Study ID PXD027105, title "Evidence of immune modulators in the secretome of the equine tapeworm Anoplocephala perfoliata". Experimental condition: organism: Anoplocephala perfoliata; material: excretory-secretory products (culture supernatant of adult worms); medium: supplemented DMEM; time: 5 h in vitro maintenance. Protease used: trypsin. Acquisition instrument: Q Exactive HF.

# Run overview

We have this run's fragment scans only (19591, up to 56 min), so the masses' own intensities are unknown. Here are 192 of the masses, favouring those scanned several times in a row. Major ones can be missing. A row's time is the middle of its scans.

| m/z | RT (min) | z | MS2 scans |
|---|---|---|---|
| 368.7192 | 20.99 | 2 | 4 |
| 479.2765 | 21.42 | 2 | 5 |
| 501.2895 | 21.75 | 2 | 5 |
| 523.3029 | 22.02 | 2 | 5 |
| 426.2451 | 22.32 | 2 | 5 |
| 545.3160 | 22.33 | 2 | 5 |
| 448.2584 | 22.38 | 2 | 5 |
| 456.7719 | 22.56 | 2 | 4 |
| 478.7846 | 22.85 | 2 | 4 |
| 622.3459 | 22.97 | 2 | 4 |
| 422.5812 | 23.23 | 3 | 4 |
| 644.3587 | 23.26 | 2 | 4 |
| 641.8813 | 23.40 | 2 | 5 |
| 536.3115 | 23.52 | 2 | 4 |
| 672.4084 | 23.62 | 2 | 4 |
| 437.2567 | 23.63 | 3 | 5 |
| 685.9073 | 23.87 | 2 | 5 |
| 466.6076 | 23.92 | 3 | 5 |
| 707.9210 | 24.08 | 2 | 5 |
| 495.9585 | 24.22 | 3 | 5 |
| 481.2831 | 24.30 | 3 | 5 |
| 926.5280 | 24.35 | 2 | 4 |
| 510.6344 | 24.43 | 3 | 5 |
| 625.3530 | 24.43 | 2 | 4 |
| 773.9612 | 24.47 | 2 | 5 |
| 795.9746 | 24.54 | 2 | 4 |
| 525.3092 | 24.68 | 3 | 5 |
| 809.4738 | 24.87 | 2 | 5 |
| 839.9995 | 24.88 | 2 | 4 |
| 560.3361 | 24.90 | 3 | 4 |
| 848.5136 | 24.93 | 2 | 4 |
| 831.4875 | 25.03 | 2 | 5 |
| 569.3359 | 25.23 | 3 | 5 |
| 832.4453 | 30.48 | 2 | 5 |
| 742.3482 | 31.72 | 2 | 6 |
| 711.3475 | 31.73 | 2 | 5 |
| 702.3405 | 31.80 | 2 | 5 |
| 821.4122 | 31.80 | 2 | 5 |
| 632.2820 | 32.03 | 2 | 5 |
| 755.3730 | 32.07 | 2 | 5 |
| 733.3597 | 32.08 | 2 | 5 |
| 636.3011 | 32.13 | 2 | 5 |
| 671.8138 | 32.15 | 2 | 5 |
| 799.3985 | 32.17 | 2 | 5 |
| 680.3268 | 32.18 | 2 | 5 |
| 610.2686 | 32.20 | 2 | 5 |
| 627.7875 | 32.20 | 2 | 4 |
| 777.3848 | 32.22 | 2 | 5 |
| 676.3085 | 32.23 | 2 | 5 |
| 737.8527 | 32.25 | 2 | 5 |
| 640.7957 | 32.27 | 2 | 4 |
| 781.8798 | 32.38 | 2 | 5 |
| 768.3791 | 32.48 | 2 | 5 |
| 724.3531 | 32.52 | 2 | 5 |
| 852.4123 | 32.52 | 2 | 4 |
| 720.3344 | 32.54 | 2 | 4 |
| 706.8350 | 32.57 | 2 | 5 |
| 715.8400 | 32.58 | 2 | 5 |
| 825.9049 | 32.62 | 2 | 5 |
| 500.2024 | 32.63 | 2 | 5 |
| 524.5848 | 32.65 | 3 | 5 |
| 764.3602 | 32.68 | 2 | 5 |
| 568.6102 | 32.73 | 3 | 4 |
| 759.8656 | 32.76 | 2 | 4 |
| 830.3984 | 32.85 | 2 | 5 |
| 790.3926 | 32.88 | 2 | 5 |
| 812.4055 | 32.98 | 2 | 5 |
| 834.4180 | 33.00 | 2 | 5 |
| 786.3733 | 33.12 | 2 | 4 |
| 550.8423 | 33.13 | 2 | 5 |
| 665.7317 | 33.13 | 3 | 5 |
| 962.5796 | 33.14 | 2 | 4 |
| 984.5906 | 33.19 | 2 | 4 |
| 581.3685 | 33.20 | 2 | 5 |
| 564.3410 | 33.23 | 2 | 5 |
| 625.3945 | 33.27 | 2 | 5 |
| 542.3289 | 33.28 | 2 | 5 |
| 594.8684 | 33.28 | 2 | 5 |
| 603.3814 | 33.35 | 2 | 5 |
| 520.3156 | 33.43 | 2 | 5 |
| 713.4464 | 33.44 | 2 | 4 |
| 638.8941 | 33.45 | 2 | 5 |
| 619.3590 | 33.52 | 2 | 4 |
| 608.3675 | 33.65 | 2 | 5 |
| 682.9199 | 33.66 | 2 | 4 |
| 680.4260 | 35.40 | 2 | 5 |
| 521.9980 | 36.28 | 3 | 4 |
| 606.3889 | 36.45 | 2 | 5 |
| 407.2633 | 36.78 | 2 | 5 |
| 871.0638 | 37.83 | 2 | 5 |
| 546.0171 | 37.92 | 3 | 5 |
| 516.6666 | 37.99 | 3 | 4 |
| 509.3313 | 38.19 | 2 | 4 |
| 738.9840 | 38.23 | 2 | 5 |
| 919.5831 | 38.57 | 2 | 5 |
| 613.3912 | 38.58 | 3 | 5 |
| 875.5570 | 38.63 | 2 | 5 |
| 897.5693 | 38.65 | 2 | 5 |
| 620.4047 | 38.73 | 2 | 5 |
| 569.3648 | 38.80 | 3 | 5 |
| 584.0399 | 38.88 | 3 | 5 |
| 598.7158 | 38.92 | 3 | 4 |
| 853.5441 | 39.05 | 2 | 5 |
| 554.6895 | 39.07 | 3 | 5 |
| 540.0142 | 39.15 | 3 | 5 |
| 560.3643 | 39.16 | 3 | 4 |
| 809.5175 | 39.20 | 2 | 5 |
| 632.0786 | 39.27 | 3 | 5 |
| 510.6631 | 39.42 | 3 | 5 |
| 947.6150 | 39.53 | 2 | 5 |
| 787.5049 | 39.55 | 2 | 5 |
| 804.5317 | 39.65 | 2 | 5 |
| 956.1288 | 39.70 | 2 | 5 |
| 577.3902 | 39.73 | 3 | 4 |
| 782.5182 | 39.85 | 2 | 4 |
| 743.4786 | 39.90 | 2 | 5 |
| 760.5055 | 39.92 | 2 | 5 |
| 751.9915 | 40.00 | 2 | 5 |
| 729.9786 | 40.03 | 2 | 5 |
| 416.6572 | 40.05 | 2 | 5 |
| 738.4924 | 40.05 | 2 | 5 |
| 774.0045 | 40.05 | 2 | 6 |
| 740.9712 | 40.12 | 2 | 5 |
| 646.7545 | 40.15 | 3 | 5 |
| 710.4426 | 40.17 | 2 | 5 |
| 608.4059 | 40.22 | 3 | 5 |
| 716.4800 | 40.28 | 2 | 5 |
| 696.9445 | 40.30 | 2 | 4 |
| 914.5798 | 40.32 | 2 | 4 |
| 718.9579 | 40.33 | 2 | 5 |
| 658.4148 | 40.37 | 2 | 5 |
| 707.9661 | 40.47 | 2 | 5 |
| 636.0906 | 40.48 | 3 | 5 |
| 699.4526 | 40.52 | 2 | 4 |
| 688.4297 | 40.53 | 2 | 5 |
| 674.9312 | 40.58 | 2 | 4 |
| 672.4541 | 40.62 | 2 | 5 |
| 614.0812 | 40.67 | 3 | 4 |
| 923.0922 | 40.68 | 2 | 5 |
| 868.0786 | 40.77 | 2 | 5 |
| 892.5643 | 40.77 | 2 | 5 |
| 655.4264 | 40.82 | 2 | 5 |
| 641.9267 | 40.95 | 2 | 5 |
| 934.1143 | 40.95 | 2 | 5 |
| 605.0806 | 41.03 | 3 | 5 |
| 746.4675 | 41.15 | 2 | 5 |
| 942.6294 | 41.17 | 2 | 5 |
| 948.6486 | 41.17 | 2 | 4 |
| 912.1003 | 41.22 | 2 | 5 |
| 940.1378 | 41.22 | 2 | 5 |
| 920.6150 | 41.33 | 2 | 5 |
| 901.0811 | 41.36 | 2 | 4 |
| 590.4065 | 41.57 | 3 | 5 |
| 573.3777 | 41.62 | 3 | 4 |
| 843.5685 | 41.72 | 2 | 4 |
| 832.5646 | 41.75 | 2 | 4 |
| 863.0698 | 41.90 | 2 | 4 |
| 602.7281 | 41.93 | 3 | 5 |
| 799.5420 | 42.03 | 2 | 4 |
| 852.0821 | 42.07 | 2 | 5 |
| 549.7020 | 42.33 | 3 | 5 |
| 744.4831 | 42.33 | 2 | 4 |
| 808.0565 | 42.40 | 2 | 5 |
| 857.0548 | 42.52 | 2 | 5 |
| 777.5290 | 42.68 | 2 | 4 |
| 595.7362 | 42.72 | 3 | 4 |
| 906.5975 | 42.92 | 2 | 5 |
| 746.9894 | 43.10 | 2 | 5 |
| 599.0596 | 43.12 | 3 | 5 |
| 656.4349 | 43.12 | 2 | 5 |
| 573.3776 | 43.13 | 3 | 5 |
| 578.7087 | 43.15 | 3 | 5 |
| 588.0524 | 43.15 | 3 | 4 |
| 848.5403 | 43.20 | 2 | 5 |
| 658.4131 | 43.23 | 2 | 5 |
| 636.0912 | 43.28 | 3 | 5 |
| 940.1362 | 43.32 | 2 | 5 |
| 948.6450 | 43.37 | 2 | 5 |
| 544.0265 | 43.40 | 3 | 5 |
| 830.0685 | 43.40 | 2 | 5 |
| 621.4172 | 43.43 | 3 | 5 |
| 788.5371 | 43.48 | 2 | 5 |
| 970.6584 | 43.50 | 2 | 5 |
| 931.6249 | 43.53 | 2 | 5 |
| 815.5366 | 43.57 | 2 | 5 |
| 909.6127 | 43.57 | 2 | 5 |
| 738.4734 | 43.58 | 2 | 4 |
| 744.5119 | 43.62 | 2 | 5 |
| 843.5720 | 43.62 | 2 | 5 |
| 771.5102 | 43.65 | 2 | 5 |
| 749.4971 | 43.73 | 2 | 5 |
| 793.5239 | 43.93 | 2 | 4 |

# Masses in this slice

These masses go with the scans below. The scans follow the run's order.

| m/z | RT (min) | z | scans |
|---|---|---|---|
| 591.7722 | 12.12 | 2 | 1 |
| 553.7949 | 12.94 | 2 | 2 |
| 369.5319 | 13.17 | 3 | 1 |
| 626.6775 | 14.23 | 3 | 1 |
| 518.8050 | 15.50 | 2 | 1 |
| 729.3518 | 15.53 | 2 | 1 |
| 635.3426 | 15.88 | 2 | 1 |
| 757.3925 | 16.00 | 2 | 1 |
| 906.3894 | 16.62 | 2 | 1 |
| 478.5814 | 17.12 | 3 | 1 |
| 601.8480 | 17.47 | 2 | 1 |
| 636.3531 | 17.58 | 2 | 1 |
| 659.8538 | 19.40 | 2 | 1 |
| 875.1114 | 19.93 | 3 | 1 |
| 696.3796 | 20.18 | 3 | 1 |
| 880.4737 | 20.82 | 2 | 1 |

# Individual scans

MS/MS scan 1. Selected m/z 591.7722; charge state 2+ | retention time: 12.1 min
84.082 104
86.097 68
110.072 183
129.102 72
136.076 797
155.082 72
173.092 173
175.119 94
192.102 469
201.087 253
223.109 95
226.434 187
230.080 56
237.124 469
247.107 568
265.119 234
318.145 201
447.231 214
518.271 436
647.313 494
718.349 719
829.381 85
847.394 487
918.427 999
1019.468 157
Sequence: YTAEAEAGNTR
Posterior probability: 0.99
Fragment ions:
imm. Y: 136.08
int(TA-H2O): 155.08
int(TA): 173.09
y1: 175.12
int(AE): 201.09
a2: 237.12
b2-H2O: 247.11
b2: 265.12
b3-H2O: 318.15
y4: 447.23
y5: 518.27
y6: 647.31
y7: 718.35
y8-H2O: 829.38
y8: 847.39
y9: 918.43

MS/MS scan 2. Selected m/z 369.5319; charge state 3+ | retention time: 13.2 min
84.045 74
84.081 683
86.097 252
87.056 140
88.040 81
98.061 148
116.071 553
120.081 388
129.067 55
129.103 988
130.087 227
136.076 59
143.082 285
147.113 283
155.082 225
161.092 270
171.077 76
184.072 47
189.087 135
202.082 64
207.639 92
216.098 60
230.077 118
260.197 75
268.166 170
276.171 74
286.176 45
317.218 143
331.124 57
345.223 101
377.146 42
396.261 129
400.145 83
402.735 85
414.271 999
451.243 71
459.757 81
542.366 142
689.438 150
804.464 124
Sequence: STNDFKPGLK
Posterior probability: 0.99
Fragment ions:
imm. K-NH3: 84.08
imm. L/I: 86.10
imm. N: 87.06
imm. D: 88.04
imm. F: 120.08
y1-H2O: 129.10
y1-NH3: 130.09
y1: 147.11
int(PG): 155.08
a2: 161.09
b2-H2O: 171.08
b2: 189.09
int(ND-CO): 202.08
y4++: 207.64
int(TN): 216.10
int(ND): 230.08
y2: 260.20
int(PGL): 268.17
int(FK): 276.17
y3: 317.22
int(TND): 331.12
y6++: 345.22
int(NDF): 377.15
y4-H2O: 396.26
b4-H2O: 400.15
y7++: 402.74
y4: 414.27
y8-NH3++: 451.24
y8++: 459.76
y5: 542.37
y6: 689.44
y7: 804.46

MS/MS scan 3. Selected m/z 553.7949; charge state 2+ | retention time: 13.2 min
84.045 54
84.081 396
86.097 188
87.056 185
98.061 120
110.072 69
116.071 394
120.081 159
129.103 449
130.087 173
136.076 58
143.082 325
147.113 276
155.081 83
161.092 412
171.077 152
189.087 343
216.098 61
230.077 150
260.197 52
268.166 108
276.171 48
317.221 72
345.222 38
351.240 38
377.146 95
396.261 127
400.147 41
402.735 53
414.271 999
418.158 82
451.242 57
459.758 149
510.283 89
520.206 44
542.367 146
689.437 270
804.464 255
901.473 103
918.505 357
Same neutral mass as scan 2, in a different charge state and at about the same time. The peaks in common include that scan's y3, y4, y5, y6, y6++, y7, y7++ and y8++.
Sequence: STNDFKPGLK
Posterior probability: 0.99
Fragment ions:
imm. K-NH3: 84.08
imm. L/I: 86.10
imm. N: 87.06
imm. F: 120.08
y1-H2O: 129.10
y1-NH3: 130.09
y1: 147.11
int(PG): 155.08
a2: 161.09
b2-H2O: 171.08
b2: 189.09
int(TN): 216.10
int(ND): 230.08
y2: 260.20
int(PGL): 268.17
int(FK): 276.17
y3: 317.22
y6++: 345.22
int(NDF): 377.15
y4-H2O: 396.26
b4-H2O: 400.15
y7++: 402.74
y4: 414.27
b4: 418.16
y8-NH3++: 451.24
y8++: 459.76
y9++: 510.28
y5: 542.37
y6: 689.44
y7: 804.46
y8-NH3: 901.47
y8: 918.51

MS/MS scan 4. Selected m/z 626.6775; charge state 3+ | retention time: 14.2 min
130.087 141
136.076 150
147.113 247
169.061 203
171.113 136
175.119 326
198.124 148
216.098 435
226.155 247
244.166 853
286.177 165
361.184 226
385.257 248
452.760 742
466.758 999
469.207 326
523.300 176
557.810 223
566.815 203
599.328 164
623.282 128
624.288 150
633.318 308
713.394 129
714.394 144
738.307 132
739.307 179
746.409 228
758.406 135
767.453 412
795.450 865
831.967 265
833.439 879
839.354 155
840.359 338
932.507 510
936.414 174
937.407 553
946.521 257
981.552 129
Sequence: SQLNRPVHISLSGGSTPK
Posterior probability: 0.99
Fragment ions:
y1-NH3: 130.09
y1: 147.11
b2: 216.10
y2-H2O: 226.16
y2: 244.17
b8++: 466.76
b9++: 523.30
b10-H2O++: 557.81
b10++: 566.82
b5: 599.33
y7: 633.32
y8: 746.41
b15-H2O++: 758.41
a7: 767.45
b7: 795.45
y16++: 831.97
y9: 833.44
b8: 932.51
y10: 946.52

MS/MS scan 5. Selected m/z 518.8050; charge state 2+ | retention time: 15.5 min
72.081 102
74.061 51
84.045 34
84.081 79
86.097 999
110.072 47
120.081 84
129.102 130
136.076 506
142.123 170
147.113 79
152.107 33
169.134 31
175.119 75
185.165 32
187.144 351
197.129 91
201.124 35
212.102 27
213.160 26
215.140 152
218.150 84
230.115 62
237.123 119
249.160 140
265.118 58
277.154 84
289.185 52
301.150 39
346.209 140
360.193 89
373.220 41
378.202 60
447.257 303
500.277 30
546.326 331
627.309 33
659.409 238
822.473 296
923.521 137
Sequence: ITYLVTGAAK
Posterior probability: 0.99
Fragment ions:
imm. V: 72.08
imm. T: 74.06
imm. K-NH3: 84.08
imm. L/I: 86.10
y1-H2O: 129.10
imm. Y: 136.08
y1: 147.11
int(LV-CO): 185.17
a2: 187.14
b2-H2O: 197.13
y2-NH3: 201.12
int(TGA-H2O): 212.10
int(LV): 213.16
b2: 215.14
y2: 218.15
int(TGA): 230.12
int(TY-CO): 237.12
int(YL-CO): 249.16
int(TY): 265.12
int(YL): 277.15
y3: 289.19
int(TGAA): 301.15
y4: 346.21
b3-H2O: 360.19
b3: 378.20
y5: 447.26
y6: 546.33
y7: 659.41
y8: 822.47
y9: 923.52

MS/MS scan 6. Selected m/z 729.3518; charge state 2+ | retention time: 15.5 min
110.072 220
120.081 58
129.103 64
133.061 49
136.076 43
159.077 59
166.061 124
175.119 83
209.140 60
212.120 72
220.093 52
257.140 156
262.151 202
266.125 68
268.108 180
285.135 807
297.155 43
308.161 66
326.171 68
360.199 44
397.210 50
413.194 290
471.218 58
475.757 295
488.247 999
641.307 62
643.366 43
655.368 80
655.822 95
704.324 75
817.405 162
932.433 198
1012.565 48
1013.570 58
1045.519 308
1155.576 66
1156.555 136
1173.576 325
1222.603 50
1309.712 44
Sequence: not identified

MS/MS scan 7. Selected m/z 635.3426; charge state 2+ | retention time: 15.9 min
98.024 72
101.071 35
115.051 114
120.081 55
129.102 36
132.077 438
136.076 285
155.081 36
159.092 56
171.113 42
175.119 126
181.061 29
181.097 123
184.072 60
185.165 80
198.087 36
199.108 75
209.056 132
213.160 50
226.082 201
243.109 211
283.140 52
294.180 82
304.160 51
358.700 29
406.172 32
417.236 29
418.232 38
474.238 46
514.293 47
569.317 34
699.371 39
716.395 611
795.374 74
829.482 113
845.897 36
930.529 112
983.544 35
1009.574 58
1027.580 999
Sequence: NQPTLPTTLER
Posterior probability: 0.99
Fragment ions:
imm. Q: 101.07
int(PT-CO): 171.11
y1: 175.12
int(PT-H2O): 181.10
int(PT): 199.11
b2-NH3: 226.08
b2: 243.11
y2: 304.16
y6++: 358.70
y9++: 514.29
y10-H2O++: 569.32
y6-NH3: 699.37
y6: 716.40
y7: 829.48
y8: 930.53
y9-H2O: 1009.57
y9: 1027.58

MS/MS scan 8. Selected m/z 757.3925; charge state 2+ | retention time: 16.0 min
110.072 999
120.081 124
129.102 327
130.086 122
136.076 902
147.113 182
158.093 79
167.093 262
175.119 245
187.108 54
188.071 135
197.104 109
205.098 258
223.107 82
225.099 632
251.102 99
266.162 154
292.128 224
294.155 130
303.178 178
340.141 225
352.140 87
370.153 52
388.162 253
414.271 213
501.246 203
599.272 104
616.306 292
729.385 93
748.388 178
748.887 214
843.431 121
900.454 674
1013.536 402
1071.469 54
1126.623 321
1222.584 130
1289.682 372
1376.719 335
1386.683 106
Sequence: HSYLLGNLPSEQR
Posterior probability: 0.99
Fragment ions:
imm. H: 110.07
imm. Y: 136.08
y1-NH3: 158.09
y1: 175.12
a2: 197.10
int(SY-CO): 223.11
b2: 225.10
int(SY): 251.10
y2: 303.18
b3-H2O: 370.15
b3: 388.16
b4: 501.25
y5: 616.31
y6: 729.39
prec-H2O++: 748.39
prec-H2O++ iso1: 748.89
y7: 843.43
y8: 900.45
y9: 1013.54
y10: 1126.62
y11: 1289.68
y12: 1376.72

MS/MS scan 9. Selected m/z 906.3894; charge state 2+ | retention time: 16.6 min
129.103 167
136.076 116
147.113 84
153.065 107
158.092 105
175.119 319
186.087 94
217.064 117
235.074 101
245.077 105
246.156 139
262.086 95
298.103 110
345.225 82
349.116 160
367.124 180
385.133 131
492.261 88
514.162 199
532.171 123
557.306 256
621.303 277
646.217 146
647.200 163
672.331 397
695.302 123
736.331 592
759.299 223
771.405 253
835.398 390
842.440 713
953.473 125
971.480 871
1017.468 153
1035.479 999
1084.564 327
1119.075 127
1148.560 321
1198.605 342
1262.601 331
Sequence: EDASM[Oxidation]NLEAVDEM[Oxidation]VAR
Posterior probability: 0.99
Fragment ions:
y1-NH3: 158.09
y1: 175.12
int(SM[Oxidation]-H2O): 217.06
int(SM[Oxidation]): 235.07
b2: 245.08
y2: 246.16
int(M[Oxidation]N): 262.09
b3-H2O: 298.10
y3: 345.23
int(SM[Oxidation]N): 349.12
b4-H2O: 385.13
y4: 492.26
b5-H2O: 532.17
y5-CH4SO: 557.31
y5: 621.30
b6-H2O: 646.22
b6-NH3: 647.20
y6-CH4SO: 672.33
y6: 736.33
b7-H2O: 759.30
y7-CH4SO: 771.41
y7: 835.40
y8-CH4SO: 842.44
y9-CH4SO: 971.48
y9-H2O: 1017.47
y9: 1035.48
y10-CH4SO: 1084.56
y10: 1148.56
y11-CH4SO: 1198.61
y11: 1262.60

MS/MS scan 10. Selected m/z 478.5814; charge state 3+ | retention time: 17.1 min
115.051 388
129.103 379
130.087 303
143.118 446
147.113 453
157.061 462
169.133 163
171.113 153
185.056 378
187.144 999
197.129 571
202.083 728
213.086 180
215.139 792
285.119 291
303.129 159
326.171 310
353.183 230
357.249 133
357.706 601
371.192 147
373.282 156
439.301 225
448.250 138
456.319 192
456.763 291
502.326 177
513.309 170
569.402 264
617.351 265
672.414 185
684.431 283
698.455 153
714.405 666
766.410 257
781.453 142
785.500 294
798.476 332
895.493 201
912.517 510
Sequence: NNFKIGPEASMPK as its M+1 isotope
Posterior probability: 0.50
Other candidates: LGLVFDTDPVNDK as its M+1 isotope 0.05
The fragments do not clearly separate these candidates.
Fragment ions (best match):
y1-H2O: 129.10
y1-NH3: 130.09
y1: 147.11
b5: 617.35

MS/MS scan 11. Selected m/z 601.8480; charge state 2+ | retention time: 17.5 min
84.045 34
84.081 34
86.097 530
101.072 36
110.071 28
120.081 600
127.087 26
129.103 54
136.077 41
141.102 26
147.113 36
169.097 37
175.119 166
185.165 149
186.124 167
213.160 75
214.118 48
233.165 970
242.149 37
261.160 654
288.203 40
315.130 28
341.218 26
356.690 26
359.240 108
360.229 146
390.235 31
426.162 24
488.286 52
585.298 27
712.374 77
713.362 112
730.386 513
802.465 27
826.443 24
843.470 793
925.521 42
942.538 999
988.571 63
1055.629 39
Sequence: FIVLQNEAIR
Posterior probability: 0.99
Fragment ions:
imm. E-H2O: 84.05
imm. L/I: 86.10
imm. Q: 101.07
imm. F: 120.08
y1: 175.12
int(IV-CO): 185.17
int(IV): 213.16
a2: 233.17
int(LQ): 242.15
b2: 261.16
y2: 288.20
int(NEA): 315.13
int(VLQ): 341.22
y6-H2O++: 356.69
y3: 359.24
b3: 360.23
y4: 488.29
y5-NH3: 585.30
y6-H2O: 712.37
y6-NH3: 713.36
y6: 730.39
b7-H2O: 826.44
y7: 843.47
y8: 942.54
y9: 1055.63

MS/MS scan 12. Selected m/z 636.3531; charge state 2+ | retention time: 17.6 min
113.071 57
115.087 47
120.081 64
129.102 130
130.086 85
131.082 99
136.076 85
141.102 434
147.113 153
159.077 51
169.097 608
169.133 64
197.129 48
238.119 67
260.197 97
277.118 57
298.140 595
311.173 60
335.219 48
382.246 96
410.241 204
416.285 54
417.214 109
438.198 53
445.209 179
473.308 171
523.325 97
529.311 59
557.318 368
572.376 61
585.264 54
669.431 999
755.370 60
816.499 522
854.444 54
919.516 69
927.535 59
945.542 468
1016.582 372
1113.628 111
Sequence: GTPAEFPVGGVIK
Posterior probability: 0.99
Fragment ions:
imm. F: 120.08
y1-H2O: 129.10
y1-NH3: 130.09
a2: 131.08
int(PA-CO): 141.10
y1: 147.11
b2: 159.08
int(PA): 169.10
int(PV-CO): 169.13
int(PV): 197.13
b3-H2O: 238.12
y2: 260.20
int(EF): 277.12
int(PAE): 298.14
int(PVGG): 311.17
y7++: 335.22
int(PVGGV): 410.24
y4: 416.29
b5-H2O: 438.20
int(PAEF): 445.21
y5: 473.31
int(PVGGVI): 523.33
y11++: 557.32
y6: 572.38
b6-H2O: 585.26
y7: 669.43
y8: 816.50
y9-H2O: 927.54
y9: 945.54
y10: 1016.58
y11: 1113.63

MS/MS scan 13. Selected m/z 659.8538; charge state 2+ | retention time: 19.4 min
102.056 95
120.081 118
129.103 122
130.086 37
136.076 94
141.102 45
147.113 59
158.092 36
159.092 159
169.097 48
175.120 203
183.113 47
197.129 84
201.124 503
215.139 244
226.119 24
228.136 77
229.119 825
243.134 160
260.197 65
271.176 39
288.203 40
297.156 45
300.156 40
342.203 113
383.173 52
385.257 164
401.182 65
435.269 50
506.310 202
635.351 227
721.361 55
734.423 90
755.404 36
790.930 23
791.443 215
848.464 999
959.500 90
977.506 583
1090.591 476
Sequence: VELEGGVEAFIR
Posterior probability: 0.99
Fragment ions:
imm. E: 102.06
imm. F: 120.08
y1-NH3: 158.09
y1: 175.12
a2: 201.12
int(EL-CO): 215.14
b2: 229.12
int(EL): 243.13
y2-NH3: 271.18
y2: 288.20
int(LEG): 300.16
b3: 342.20
y3: 435.27
y4: 506.31
y5: 635.35
y6: 734.42
y7: 791.44
y8: 848.46
y9-H2O: 959.50
y9: 977.51
y10: 1090.59

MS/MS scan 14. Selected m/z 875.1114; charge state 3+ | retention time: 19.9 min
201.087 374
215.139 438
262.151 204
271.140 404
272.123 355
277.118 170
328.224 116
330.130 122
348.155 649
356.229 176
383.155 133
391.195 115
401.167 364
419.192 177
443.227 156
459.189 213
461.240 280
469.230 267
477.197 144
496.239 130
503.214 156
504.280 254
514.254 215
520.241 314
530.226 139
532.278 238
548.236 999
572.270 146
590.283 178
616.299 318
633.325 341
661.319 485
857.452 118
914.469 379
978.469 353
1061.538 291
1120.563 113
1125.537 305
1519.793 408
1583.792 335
Sequence: VGNIEVANDKPFTLFGGM[Oxidation]NVLESR
Posterior probability: 0.90
Fragment ions:
y2: 262.15
b3: 271.14
y3: 391.20
b5-NH3: 496.24
y4: 504.28
y8-CH4SO: 857.45
y9-CH4SO: 914.47
y9: 978.47
y10-CH4SO: 1061.54
y20++: 1120.56
y10: 1125.54
y14-CH4SO: 1519.79
y14: 1583.79

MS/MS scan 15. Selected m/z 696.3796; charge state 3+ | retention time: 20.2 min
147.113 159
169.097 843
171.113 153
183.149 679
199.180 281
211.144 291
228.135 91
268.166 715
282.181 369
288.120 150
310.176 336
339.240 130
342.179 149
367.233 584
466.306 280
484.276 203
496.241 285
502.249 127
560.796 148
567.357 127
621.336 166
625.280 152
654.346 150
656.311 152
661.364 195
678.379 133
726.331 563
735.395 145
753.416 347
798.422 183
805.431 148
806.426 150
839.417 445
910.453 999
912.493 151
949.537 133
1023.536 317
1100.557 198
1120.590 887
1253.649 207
Sequence: PAVVVTEGITPIAITEGEYK
Posterior probability: 0.99
Fragment ions:
y1: 147.11
b2: 169.10
int(AV): 171.11
int(PI-CO): 183.15
int(PI): 211.14
b3: 268.17
int(PIA): 282.18
int(TEG): 288.12
y2: 310.18
a4: 339.24
b4: 367.23
b5: 466.31
y4: 496.24
y10++: 560.80
y5: 625.28
b7-H2O: 678.38
y6: 726.33
b8: 753.42
y7: 839.42
y8: 910.45
b10-H2O: 949.54
y9: 1023.54
y10: 1120.59

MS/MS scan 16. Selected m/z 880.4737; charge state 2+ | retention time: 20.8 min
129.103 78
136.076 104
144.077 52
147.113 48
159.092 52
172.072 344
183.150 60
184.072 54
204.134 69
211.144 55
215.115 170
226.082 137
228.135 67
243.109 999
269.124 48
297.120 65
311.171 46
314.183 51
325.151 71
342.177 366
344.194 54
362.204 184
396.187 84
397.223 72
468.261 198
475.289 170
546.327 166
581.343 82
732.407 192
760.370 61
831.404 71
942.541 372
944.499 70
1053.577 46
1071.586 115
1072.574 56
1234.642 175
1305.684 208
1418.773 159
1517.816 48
Sequence: NGAVIAYEPIWAIGTGK
Posterior probability: 0.99
Fragment ions:
y1-H2O: 129.10
imm. Y: 136.08
a2: 144.08
y1: 147.11
imm. W: 159.09
b2: 172.07
int(PI-CO): 183.15
y2: 204.13
int(PI): 211.14
a3: 215.12
b3-NH3: 226.08
int(GAV): 228.14
b3: 243.11
a4: 314.18
b4-NH3: 325.15
b4: 342.18
y4-H2O: 344.19
y4: 362.20
int(PIW): 397.22
int(PIWA): 468.26
y5: 475.29
y6: 546.33
int(PIWAI): 581.34
y7: 732.41
y9: 942.54
y10-H2O: 1053.58
y10: 1071.59
y11: 1234.64
y12: 1305.68
y13: 1418.77

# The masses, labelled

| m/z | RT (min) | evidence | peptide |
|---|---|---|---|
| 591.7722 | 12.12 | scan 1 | YTAEAEAGNTR |
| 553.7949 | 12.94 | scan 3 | STNDFKPGLK |
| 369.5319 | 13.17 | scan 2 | STNDFKPGLK |
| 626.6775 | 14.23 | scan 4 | SQLNRPVHISLSGGSTPK |
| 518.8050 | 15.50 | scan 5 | ITYLVTGAAK |
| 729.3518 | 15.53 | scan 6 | unknown |
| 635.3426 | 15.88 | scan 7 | NQPTLPTTLER |
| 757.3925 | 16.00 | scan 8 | HSYLLGNLPSEQR |
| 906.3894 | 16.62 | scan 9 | EDASM[Oxidation]NLEAVDEM[Oxidation]VAR |
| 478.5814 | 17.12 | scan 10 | NNFKIGPEASMPK as its M+1 isotope (only a guess) |
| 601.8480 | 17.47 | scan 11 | FIVLQNEAIR |
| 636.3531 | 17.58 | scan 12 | GTPAEFPVGGVIK |
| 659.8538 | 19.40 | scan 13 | VELEGGVEAFIR |
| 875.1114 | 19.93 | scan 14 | VGNIEVANDKPFTLFGGM[Oxidation]NVLESR |
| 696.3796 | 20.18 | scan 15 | PAVVVTEGITPIAITEGEYK |
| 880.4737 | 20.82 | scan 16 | NGAVIAYEPIWAIGTGK |